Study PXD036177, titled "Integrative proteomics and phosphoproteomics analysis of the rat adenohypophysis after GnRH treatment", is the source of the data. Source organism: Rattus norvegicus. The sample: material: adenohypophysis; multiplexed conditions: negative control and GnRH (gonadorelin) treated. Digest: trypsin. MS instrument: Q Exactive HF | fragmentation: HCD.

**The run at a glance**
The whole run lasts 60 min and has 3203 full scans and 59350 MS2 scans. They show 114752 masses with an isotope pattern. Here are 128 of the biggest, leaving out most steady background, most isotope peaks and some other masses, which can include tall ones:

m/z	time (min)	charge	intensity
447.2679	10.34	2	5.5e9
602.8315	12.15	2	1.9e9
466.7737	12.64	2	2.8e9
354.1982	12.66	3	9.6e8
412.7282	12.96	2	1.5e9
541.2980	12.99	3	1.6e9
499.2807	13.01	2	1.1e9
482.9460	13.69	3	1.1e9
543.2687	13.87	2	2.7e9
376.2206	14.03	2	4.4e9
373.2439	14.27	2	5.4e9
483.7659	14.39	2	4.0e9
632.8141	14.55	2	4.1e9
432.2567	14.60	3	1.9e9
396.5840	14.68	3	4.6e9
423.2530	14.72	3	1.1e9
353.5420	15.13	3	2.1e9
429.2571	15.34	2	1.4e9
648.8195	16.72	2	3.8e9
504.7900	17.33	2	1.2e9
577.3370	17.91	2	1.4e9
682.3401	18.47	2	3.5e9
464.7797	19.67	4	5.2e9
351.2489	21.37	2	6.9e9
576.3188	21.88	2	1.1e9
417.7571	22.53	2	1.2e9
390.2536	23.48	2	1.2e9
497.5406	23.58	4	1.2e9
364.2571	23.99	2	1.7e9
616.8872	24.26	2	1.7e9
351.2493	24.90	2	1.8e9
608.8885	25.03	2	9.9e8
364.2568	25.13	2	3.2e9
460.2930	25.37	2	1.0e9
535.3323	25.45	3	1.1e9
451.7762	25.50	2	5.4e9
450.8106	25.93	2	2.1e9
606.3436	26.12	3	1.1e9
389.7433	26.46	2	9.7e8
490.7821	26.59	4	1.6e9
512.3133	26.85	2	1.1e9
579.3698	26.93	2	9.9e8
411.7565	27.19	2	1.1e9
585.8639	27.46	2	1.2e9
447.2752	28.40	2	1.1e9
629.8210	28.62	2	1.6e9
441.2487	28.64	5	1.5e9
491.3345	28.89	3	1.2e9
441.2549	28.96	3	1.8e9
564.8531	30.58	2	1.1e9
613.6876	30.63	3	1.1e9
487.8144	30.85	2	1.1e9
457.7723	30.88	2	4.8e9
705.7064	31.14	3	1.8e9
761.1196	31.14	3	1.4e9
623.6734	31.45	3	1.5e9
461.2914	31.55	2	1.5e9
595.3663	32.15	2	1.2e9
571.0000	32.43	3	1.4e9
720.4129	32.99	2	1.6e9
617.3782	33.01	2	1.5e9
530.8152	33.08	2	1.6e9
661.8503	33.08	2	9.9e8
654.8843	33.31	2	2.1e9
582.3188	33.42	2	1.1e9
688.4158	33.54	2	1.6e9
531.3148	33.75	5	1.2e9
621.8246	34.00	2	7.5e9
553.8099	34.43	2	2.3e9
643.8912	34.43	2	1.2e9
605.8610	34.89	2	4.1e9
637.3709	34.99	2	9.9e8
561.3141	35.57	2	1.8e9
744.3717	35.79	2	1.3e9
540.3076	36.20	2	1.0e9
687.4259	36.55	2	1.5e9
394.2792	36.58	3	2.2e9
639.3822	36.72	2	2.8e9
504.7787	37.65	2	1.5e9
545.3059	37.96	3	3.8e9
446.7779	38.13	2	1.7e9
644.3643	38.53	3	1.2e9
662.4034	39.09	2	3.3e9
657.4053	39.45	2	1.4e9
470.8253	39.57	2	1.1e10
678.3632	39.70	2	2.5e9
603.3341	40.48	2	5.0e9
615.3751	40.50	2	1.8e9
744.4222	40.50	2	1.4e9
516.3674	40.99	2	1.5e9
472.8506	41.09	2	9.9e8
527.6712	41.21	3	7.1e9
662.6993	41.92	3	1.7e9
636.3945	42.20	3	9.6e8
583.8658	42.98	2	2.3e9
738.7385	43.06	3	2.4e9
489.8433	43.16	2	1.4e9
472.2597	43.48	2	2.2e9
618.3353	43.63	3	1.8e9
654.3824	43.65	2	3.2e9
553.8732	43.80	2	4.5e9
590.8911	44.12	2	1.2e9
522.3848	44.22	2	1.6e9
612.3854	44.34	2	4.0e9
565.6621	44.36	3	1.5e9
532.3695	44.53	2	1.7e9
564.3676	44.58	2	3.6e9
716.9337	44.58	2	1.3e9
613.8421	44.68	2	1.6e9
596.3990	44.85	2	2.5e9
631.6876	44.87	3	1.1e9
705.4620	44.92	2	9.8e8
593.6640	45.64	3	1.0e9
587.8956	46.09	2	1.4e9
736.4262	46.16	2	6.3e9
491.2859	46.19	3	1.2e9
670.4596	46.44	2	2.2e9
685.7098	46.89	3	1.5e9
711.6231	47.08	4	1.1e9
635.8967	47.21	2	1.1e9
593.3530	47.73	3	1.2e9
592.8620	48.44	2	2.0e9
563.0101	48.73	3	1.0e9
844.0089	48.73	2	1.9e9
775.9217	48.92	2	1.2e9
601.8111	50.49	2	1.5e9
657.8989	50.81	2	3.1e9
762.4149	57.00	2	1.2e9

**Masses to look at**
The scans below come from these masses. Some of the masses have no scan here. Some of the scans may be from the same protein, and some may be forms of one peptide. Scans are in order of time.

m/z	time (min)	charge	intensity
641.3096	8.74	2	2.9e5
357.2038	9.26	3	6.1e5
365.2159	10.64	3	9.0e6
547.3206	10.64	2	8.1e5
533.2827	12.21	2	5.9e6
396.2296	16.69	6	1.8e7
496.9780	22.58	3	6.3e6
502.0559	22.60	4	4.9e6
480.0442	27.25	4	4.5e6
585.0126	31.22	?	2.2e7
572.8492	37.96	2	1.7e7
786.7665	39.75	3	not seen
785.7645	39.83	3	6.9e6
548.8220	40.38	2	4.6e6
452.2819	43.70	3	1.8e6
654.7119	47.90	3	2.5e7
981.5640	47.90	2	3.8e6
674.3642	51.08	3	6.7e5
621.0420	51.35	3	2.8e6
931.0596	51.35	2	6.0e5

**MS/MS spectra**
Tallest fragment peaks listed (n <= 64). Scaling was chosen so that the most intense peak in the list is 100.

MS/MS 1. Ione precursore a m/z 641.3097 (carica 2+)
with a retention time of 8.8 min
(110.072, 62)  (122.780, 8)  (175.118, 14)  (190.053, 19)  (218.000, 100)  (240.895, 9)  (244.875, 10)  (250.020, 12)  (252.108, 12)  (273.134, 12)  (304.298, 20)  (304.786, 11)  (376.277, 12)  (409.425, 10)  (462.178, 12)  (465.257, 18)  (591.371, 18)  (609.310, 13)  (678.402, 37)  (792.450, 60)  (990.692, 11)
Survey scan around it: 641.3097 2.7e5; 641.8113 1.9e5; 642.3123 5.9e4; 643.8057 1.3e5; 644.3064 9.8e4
Candidate: (ac)-M(ox)YHNSSQK(tmt) (confidence 95%)
Peak assignments:
110.072  imm H
190.053  b1
252.108  HN internal
376.277  y1
462.178  a3
465.257  y6(2+)
591.371  y3
609.310  prec-CH4SO(2+)
678.402  y4
792.450  y5

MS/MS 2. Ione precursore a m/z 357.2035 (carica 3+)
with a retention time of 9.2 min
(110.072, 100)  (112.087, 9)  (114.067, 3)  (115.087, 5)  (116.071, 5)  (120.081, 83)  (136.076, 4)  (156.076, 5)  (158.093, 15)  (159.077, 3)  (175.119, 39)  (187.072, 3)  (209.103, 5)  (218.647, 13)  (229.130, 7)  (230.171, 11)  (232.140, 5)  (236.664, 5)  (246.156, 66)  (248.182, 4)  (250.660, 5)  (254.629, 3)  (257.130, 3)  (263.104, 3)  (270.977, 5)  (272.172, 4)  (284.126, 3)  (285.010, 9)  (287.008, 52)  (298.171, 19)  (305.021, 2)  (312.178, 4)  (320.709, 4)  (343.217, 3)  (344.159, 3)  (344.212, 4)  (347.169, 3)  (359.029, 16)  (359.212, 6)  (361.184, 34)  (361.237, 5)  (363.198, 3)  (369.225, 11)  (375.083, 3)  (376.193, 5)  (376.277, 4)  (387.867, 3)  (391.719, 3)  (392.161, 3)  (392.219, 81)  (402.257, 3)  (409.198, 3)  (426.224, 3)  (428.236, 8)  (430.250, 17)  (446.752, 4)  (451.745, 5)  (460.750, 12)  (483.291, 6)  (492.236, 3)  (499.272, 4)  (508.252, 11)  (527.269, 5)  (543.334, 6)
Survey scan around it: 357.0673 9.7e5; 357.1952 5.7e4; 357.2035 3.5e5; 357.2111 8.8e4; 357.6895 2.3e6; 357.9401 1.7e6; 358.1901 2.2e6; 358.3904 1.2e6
Candidate: (tmt)-EALTNHR (confidence 98%)
Peak assignments:
110.072  imm H
112.087  imm R-NH3
158.093  y1-NH3
175.119  y1
230.171  tag ion
312.178  y2
359.212  b1
402.257  a2
409.198  y3-NH3
426.224  y3
430.250  b2
527.269  y4
543.334  b3

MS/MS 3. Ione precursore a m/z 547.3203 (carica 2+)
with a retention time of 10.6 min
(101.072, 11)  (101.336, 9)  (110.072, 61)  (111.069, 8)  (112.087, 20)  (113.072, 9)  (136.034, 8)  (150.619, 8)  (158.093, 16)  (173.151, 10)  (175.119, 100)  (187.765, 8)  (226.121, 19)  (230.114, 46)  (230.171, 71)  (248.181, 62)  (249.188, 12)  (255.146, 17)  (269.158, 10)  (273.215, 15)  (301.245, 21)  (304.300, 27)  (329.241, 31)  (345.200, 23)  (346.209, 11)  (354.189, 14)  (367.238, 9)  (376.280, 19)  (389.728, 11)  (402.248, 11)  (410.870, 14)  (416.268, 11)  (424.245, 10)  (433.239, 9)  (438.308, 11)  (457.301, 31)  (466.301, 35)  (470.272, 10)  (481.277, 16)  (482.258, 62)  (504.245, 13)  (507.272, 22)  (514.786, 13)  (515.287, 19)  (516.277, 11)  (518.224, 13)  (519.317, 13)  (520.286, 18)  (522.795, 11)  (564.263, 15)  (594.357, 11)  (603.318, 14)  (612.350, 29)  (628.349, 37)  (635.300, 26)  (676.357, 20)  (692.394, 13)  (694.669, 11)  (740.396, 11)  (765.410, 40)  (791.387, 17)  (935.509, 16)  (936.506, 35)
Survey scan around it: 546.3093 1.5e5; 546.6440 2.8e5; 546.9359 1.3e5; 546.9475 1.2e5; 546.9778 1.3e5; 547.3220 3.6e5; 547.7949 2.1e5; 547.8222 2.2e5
Candidate: (tmt)-VHPEVQR (confidence 85%)
Peak assignments:
101.072  imm Q
110.072  imm H
112.087  imm R-NH3
158.093  y1-NH3
175.119  y1
230.171  tag ion
301.245  a1
329.241  b1
402.248  y3
438.308  a2
466.301  b2
628.349  y5
692.394  b4
765.410  y6

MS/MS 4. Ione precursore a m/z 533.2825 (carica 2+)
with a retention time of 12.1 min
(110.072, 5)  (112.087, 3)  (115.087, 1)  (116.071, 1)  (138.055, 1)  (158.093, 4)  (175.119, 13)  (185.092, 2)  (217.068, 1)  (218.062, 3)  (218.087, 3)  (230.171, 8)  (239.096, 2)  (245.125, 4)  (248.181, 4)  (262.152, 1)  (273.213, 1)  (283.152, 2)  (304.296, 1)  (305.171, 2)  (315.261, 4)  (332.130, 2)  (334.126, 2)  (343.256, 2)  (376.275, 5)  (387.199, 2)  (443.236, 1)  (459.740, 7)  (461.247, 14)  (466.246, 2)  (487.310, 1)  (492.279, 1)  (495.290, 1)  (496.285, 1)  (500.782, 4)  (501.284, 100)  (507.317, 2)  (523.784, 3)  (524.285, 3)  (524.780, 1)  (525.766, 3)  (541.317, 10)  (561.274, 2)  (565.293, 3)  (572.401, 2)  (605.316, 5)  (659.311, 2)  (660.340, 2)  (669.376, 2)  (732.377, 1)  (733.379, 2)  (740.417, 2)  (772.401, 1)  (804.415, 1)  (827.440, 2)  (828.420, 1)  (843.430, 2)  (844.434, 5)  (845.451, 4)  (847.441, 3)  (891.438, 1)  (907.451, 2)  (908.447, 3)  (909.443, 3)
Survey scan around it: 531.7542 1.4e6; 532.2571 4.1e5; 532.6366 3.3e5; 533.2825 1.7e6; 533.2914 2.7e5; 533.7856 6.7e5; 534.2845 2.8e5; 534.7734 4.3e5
Candidate: (tmt)-LM(ox)DQASR (confidence 99%)
Peak assignments:
112.087  imm R-NH3
158.093  y1-NH3
175.119  y1
230.171  tag ion
245.125  y2-NH3
262.152  y2
315.261  a1
343.256  b1
443.236  y4-H2O
461.247  y4
501.284  prec-CH4SO(2+)
541.317  b3-CH4SO
605.316  b3
659.311  y6-CH4SO
669.376  b4-CH4SO
733.379  b4
740.417  b5-CH4SO
804.415  b5
891.438  b6

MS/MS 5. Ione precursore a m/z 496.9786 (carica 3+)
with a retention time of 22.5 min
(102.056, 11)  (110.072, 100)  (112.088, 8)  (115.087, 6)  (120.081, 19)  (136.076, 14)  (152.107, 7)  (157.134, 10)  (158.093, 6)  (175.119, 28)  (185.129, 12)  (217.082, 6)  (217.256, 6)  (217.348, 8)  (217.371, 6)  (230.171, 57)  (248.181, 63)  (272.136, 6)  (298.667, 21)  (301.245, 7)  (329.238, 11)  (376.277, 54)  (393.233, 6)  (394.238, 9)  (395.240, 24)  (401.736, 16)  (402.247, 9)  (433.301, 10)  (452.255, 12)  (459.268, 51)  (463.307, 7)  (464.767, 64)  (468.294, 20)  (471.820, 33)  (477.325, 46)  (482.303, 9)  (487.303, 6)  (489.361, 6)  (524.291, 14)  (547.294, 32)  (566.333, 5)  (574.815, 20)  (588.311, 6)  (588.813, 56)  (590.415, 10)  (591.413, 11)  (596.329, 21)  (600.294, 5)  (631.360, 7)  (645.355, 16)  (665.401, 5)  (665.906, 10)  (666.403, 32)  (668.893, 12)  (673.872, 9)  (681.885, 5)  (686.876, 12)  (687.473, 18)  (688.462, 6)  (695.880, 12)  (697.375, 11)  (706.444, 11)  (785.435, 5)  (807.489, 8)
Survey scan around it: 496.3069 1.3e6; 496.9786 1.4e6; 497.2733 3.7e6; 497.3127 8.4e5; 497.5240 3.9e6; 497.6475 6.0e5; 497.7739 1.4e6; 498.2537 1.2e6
Candidate: (tmt)-STEVRPLTK(tmt) (confidence 75%)
Peak assignments:
102.056  imm E
112.088  imm R-NH3
230.171  tag ion
376.277  y1
401.736  b5(2+)
463.307  y6-NH3(2+)
471.820  y6(2+)
477.325  y2
547.294  b3
590.415  y3
785.435  b5-NH3

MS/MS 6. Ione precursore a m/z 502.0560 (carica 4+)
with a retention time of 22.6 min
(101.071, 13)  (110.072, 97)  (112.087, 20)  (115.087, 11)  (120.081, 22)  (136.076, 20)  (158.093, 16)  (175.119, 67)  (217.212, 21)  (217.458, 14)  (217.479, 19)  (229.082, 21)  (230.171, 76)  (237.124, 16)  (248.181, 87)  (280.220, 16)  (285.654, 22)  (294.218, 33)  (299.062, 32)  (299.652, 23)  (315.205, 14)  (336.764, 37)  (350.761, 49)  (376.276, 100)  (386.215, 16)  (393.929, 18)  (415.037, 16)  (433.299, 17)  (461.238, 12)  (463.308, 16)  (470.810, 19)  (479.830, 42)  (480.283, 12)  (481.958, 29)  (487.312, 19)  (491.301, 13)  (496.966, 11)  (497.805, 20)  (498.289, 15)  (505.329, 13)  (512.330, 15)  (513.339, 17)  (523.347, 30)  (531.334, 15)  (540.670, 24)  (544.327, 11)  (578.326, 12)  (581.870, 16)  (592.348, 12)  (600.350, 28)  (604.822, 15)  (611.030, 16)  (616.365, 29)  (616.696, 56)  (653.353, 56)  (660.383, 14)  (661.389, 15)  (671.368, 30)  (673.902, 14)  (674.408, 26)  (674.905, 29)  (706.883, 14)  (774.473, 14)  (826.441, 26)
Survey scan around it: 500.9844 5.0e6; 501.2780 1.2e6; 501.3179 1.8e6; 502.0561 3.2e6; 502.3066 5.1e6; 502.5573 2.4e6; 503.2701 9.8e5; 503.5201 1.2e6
Candidate: (tmt)-K(tmt)IPPERPETLPNR (confidence 99%)
Peak assignments:
112.087  imm R-NH3
158.093  y1-NH3
175.119  y1
230.171  tag ion
294.218  b1(2+)
350.761  b2(2+)
386.215  y3
393.929  b6(3+)
497.805  prec-NH3(4+)
512.330  b5(2+)
540.670  b10(3+)
581.870  b6-NH3(2+)
600.350  y5
604.822  y10(2+)
611.030  b12(3+)
653.353  y11(2+)
826.441  y7

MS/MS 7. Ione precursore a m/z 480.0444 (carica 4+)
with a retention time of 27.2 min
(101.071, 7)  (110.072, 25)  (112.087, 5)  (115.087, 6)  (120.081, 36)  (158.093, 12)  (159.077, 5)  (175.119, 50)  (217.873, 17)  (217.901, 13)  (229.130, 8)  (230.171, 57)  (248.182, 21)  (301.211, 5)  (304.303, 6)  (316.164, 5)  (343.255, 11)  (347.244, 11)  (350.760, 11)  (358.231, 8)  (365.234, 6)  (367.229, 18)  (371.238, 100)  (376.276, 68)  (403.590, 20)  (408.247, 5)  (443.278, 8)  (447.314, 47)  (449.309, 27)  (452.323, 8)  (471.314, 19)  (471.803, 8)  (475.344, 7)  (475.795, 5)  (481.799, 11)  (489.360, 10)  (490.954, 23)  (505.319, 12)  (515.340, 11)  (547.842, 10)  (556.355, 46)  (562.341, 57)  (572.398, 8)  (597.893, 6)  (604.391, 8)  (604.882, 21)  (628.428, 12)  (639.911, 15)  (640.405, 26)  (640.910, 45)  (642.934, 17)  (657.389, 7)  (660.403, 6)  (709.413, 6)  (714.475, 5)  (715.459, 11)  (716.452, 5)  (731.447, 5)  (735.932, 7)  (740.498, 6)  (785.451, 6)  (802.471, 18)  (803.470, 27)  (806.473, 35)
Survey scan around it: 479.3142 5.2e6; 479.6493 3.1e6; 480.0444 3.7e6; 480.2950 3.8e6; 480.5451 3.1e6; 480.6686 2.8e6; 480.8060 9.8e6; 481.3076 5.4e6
Candidate: (tmt)-K(tmt)RPVGDPFDAK(tmt) (confidence 90%)
Peak assignments:
112.087  imm R-NH3
120.081  imm F
230.171  tag ion
371.238  b6(3+)
376.276  y1
403.590  b7(3+)
447.314  y2
475.795  prec-NH3(4+)
490.954  b9(3+)
547.842  b6-NH3(2+)
556.355  b6(2+)
562.341  y3
604.882  b7(2+)
709.413  y4
735.932  b9(2+)
806.473  y5

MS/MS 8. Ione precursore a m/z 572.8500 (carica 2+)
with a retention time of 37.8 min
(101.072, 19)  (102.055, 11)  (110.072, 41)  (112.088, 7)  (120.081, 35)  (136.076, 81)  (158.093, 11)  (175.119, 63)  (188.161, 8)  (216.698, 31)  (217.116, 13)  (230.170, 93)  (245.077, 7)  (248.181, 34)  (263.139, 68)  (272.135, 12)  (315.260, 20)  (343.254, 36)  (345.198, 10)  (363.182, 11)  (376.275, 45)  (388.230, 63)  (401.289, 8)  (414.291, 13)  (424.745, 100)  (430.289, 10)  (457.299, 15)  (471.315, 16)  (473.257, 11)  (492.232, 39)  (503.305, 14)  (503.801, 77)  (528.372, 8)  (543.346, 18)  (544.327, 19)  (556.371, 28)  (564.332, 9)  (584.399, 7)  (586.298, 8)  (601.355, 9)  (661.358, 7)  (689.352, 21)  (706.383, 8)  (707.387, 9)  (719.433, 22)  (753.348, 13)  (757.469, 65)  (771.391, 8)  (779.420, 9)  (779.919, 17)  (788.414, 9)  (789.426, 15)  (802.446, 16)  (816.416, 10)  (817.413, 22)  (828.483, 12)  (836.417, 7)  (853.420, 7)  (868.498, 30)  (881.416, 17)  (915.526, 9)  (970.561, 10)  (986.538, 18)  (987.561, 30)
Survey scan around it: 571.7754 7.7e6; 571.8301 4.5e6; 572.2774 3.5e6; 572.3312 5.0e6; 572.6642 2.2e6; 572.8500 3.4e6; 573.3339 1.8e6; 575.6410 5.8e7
Candidate: (tmt)-LSLVDVNR (confidence 90%)
Peak assignments:
112.088  imm R-NH3
158.093  y1-NH3
175.119  y1
230.170  tag ion
272.135  y2-NH3
315.260  a1
343.254  b1
388.230  y3
430.289  b2
564.332  prec-NH3(2+)
757.469  b5
802.446  y7

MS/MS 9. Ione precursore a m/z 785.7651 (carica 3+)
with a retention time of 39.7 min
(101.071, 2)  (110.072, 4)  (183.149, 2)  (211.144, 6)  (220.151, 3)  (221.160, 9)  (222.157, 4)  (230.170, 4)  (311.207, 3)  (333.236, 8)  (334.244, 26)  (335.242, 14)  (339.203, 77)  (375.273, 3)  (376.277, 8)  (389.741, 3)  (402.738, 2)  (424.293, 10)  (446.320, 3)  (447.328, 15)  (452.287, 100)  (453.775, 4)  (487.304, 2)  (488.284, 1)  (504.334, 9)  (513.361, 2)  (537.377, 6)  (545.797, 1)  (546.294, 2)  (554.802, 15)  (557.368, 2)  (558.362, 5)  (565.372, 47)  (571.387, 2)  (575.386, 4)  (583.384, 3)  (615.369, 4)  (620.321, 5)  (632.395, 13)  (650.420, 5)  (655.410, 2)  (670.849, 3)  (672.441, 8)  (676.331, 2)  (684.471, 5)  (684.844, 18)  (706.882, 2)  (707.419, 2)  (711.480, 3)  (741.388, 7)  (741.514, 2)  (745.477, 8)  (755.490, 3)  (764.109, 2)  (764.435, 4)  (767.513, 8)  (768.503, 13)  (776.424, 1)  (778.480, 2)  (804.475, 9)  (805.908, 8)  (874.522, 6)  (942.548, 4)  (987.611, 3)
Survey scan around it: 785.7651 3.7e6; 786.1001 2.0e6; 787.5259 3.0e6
Candidate: (tmt)-LLGHQQSDMELEIQQK(tmt) (confidence 99%)
Peak assignments:
101.071  imm Q
110.072  imm H
230.170  tag ion
376.277  y1
389.741  b5(2+)
453.775  b6(2+)
487.304  y2-NH3
488.284  b7-H2O(2+)
504.334  y2
513.361  b3
545.797  b8-H2O(2+)
546.294  b8-NH3(2+)
554.802  b8(2+)
615.369  y3-NH3
620.321  b9(2+)
632.395  y3
650.420  b4
676.331  b10-NH3(2+)
684.844  b10(2+)
741.388  b11(2+)
745.477  y4
778.480  b5
805.908  b12(2+)
874.522  y5
987.611  y6

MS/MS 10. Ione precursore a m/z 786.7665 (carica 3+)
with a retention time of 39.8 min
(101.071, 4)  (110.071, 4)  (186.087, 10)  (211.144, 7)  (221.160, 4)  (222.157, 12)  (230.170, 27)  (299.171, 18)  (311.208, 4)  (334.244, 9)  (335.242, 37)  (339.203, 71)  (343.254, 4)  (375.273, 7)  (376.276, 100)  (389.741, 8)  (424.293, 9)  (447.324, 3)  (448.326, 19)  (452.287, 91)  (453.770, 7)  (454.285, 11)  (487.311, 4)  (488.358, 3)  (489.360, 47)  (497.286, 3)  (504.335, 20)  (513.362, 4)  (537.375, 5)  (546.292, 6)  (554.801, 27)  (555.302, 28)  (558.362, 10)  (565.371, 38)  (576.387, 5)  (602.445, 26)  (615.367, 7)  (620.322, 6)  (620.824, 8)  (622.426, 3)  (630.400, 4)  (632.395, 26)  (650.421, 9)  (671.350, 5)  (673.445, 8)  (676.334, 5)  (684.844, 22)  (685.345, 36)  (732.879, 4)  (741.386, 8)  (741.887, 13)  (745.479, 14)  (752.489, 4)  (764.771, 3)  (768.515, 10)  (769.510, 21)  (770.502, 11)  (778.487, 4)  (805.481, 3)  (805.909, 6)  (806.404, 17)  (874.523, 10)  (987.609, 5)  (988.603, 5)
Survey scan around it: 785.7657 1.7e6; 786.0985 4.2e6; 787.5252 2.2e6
Candidate: (tmt)-LLGHQQSDMELEIQQK(tmt) as its M+3 isotope (confidence 99%)
Peak assignments:
101.071  imm Q
110.071  imm H
230.170  tag ion
343.254  b1
376.276  y1
389.741  b5(2+)
453.770  b6(2+)
487.311  y2-NH3
497.286  b7(2+)
504.335  y2
513.362  b3
546.292  b8-NH3(2+)
554.801  b8(2+)
555.302  b8(2+) iso1
615.367  y3-NH3
620.322  b9(2+)
620.824  b9(2+) iso1
622.426  a4
632.395  y3
650.421  b4
676.334  b10-NH3(2+)
684.844  b10(2+)
685.345  b10(2+) iso1
732.879  b11-NH3(2+)
741.386  b11(2+)
741.887  b11(2+) iso1
745.479  y4
778.487  b5
805.909  b12(2+)
806.404  b12(2+) iso1
874.523  y5
987.609  y6

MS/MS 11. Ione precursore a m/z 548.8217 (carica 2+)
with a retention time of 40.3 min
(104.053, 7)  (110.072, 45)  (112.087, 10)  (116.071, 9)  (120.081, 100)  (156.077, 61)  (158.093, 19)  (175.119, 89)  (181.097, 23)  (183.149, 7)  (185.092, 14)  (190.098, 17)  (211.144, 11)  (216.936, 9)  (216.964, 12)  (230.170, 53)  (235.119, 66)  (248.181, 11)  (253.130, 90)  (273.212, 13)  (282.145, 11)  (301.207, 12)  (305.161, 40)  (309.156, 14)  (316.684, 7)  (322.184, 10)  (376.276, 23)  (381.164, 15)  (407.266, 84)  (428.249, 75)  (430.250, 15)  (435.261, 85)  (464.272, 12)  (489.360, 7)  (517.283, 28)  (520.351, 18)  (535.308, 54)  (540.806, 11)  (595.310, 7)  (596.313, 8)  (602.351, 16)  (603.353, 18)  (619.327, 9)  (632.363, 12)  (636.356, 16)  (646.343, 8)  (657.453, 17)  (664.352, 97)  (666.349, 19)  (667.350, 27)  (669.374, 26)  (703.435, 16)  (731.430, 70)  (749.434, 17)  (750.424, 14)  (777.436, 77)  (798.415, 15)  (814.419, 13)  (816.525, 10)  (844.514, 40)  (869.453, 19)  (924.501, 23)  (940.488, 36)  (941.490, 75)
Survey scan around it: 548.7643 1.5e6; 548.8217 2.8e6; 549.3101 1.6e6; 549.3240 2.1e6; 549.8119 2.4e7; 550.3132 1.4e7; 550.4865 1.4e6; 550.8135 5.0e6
Candidate: (tmt)-SFAPVLPH (confidence 99%)
Peak assignments:
110.072  imm H
120.081  imm F
156.077  y1
230.170  tag ion
235.119  y2-H2O
253.130  y2
407.266  PVLP internal
464.272  b2
535.308  b3
632.363  b4
703.435  a5
731.430  b5
816.525  a6
844.514  b6

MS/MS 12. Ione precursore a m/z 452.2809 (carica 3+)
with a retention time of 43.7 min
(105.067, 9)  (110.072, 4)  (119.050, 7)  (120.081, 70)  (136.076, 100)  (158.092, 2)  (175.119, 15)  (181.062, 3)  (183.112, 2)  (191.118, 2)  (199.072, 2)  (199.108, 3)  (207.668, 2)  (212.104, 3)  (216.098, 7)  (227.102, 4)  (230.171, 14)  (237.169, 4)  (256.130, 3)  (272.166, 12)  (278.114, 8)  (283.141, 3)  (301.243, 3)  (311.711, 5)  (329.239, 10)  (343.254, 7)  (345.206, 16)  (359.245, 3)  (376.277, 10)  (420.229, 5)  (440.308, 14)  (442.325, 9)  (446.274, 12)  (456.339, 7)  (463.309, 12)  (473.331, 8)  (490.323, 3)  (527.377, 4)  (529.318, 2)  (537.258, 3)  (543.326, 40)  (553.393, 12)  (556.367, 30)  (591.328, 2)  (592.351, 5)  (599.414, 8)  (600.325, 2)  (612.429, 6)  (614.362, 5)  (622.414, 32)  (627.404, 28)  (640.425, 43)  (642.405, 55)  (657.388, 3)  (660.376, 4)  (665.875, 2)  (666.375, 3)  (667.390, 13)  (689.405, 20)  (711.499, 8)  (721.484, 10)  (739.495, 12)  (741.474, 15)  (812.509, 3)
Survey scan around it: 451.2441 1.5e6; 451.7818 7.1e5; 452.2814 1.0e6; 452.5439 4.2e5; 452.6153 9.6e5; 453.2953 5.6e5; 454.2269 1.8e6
Candidate: (tmt)-LIADVAPSAIR (confidence 99%)
Peak assignments:
158.092  y1-NH3
175.119  y1
230.171  tag ion
256.130  APS internal
272.166  y5(2+)
343.254  b1
359.245  y3
446.274  y4
456.339  b2
527.377  b3
543.326  y5
614.362  y6
642.405  b4
741.474  b5
812.509  b6

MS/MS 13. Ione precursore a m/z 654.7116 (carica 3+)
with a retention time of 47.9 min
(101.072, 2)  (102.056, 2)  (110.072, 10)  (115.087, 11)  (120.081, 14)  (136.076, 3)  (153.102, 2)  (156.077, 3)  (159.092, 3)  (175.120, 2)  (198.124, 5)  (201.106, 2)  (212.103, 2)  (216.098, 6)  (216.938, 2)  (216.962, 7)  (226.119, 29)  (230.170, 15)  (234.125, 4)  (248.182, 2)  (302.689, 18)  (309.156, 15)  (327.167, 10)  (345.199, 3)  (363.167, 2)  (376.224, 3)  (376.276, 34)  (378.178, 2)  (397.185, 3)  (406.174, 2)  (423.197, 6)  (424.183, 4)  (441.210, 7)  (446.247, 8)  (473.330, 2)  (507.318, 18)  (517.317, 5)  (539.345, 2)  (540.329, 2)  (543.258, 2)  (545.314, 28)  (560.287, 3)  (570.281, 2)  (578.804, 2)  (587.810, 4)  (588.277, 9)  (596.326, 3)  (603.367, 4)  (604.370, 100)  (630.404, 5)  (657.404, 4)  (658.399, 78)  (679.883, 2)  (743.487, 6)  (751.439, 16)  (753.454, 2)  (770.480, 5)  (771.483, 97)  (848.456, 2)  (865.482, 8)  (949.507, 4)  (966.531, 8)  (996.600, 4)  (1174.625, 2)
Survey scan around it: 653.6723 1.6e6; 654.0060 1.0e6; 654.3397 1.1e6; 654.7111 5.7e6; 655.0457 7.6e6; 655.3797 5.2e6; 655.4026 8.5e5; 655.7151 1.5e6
Candidate: (tmt)-DTVLLPQTNFPMK(tmt) (confidence 99%)
Peak assignments:
101.072  imm Q
120.081  imm F
198.124  PQ-CO internal
216.098  TN internal
226.119  PQ internal
230.170  tag ion
302.689  y3(2+)
309.156  PQT-H2O internal
327.167  PQT internal
345.199  b1
363.167  TNF internal
376.224  y4(2+)
376.276  y1
441.210  PQTN internal
446.247  b2
507.318  y2
517.317  a3
545.314  b3
587.810  y8-NH3(2+)
588.277  PQTNF internal
596.326  y8(2+)
604.370  y3
630.404  a4
658.399  b4
743.487  a5
751.439  y4
771.483  b5
848.456  y5-NH3
865.482  y5
949.507  y6-NH3
966.531  y6
996.600  b7
1174.625  y8-NH3

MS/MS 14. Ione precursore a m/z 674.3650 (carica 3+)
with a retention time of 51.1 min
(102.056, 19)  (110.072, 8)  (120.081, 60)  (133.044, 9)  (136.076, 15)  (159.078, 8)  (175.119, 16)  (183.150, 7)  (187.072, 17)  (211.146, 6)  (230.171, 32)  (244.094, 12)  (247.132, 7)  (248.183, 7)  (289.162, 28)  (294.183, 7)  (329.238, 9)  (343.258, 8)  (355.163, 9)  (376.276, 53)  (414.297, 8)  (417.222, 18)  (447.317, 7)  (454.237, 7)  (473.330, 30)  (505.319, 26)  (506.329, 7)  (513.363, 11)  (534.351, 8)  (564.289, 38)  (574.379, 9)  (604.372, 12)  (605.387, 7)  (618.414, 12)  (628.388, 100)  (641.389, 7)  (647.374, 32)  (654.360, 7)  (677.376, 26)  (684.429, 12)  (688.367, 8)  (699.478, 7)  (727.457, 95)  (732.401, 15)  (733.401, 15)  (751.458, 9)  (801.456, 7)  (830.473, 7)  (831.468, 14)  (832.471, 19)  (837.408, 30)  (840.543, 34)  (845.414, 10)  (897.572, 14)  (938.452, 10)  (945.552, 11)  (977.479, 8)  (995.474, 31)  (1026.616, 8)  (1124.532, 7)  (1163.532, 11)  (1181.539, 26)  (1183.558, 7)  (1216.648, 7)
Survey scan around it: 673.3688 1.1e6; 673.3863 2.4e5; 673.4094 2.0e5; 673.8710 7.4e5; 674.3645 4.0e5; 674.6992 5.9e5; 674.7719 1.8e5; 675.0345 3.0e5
Candidate: (tmt)-VALDVLGEGTC(cam)LFQGGR (confidence 99%)
Peak assignments:
102.056  imm E
120.081  imm F
133.044  imm C(cam)
159.078  GT internal
175.119  y1
187.072  GE internal
230.171  tag ion
244.094  GEG internal
289.162  y3
329.238  b1
417.222  y4
513.363  b3
564.289  y5
628.388  b4
677.376  y6
727.457  b5
837.408  y7
840.543  b6
897.572  b7
938.452  y8
977.479  y9-H2O
995.474  y9
1026.616  b8
1124.532  y10
1163.532  y11-H2O
1181.539  y11

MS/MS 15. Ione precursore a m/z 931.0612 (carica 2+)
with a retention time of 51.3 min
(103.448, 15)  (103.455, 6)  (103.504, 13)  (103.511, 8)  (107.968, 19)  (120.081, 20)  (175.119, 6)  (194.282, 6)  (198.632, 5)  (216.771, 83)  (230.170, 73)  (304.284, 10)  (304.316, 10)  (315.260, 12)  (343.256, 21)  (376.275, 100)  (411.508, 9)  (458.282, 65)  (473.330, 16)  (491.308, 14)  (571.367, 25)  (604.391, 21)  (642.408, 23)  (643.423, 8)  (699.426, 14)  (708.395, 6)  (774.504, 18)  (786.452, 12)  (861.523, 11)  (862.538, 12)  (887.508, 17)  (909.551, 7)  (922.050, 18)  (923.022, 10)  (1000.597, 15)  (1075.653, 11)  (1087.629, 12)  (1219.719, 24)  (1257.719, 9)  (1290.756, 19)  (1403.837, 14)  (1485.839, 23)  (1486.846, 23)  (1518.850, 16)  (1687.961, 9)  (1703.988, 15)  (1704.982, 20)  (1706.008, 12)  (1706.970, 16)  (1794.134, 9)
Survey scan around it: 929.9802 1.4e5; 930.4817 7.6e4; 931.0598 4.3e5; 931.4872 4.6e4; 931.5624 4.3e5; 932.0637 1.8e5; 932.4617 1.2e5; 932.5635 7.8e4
Candidate: (tmt)-IDLAGSTLSGILDK(tmt) (confidence 99%)
Peak assignments:
230.170  tag ion
315.260  a1
343.256  b1
376.275  y1
458.282  b2
491.308  y2
571.367  b3
604.391  y3
642.408  b4
699.426  b5
774.504  y5
786.452  b6
861.523  y6
887.508  b7
922.050  prec-H2O(2+)
1000.597  b8
1075.653  y8
1087.629  b9
1219.719  y10
1257.719  b11
1290.756  y11
1403.837  y12
1485.839  b13
1486.846  b13 iso1
1518.850  y13

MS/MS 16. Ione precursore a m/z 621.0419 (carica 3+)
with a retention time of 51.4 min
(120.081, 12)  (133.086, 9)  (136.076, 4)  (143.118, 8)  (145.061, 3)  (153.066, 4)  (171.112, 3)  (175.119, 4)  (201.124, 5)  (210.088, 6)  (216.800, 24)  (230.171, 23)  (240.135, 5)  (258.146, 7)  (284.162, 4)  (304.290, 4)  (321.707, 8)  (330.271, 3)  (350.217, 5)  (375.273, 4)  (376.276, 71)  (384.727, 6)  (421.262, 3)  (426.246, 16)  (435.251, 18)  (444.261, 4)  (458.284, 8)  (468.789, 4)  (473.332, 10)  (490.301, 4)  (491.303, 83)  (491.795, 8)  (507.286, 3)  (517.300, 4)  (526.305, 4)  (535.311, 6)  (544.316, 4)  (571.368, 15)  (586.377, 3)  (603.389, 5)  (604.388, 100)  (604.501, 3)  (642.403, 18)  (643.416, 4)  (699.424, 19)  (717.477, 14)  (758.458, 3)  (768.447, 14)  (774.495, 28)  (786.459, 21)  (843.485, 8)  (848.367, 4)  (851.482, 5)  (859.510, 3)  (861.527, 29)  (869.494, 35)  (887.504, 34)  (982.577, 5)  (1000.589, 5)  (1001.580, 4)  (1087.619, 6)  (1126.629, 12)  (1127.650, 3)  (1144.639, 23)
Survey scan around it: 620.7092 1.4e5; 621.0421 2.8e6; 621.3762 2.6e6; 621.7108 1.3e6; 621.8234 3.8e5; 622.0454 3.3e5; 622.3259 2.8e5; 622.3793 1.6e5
Same neutral mass as scan 15, at another charge and at about the same time. Shared peaks include that scan's b7, b8, b9, y1, y2, y3, y5 and y6.
Candidate: (tmt)-IDLAGSTLSGILDK(tmt) (confidence 99%)
Peak assignments:
143.118  GI-CO internal
145.061  GS internal
171.112  GI internal
201.124  LS internal
230.171  tag ion
240.135  LSG-H2O internal
258.146  LSG internal
376.276  y1
458.284  b2
491.303  y2
571.368  b3
586.377  y3-H2O
604.388  y3
642.403  b4
699.424  b5
717.477  y4
758.458  a6
768.447  b6-H2O
774.495  y5
786.459  b6
859.510  a7
861.527  y6
869.494  b7-H2O
887.504  b7
982.577  b8-H2O
1000.589  b8
1087.619  b9
1126.629  b10-H2O
1144.639  b10

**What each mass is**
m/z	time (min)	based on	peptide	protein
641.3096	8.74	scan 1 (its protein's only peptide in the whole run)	(ac)-M(ox)YHNSSQK(tmt)	Ccnh (rests on one peptide)
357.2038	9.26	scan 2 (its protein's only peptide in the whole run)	(tmt)-EALTNHR	Ttc28 (rests on one peptide)
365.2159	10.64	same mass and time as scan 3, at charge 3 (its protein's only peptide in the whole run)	(tmt)-VHPEVQR	Arhgef12 (rests on one peptide)
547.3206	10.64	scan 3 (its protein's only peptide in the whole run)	(tmt)-VHPEVQR	Arhgef12 (rests on one peptide)
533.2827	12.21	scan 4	(tmt)-LM(ox)DQASR	Naa11
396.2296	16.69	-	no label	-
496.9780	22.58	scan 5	(tmt)-STEVRPLTK(tmt) (uncertain)	Pwwp4, if the peptide is right
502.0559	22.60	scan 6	(tmt)-K(tmt)IPPERPETLPNR	Sh3kbp1
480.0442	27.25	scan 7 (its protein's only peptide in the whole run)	(tmt)-K(tmt)RPVGDPFDAK(tmt)	Aldh1a3 (rests on one peptide)
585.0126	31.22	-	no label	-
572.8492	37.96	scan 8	(tmt)-LSLVDVNR	Spryd4
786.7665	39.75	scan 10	(tmt)-LLGHQQSDMELEIQQK(tmt) as its M+3 isotope	Iars2
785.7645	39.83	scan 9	(tmt)-LLGHQQSDMELEIQQK(tmt)	Iars2
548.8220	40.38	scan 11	(tmt)-SFAPVLPH	Iars2
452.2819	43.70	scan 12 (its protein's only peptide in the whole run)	(tmt)-LIADVAPSAIR	Fen1 (rests on one peptide)
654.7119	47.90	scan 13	(tmt)-DTVLLPQTNFPMK(tmt)	Iars2
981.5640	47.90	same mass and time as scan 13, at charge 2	(tmt)-DTVLLPQTNFPMK(tmt)	Iars2
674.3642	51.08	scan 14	(tmt)-VALDVLGEGTC(cam)LFQGGR	Pwwp4
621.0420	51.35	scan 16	(tmt)-IDLAGSTLSGILDK(tmt)	Sh3kbp1
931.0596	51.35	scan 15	(tmt)-IDLAGSTLSGILDK(tmt)	Sh3kbp1

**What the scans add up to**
- Scans 6, 15 and 16: 2 peptides of SH3 domain-containing kinase-binding protein 1 (Sh3kbp1, Q925Q9). These scans cover residues 407-419 and 483-496 of its 709 residues.
- Scans 9, 10, 11 and 13: 3 peptides of Isoleucine--tRNA ligase, mitochondrial (Iars2, A0A0G2K261). These scans cover residues 62-90 and 833-840 of its 986 residues.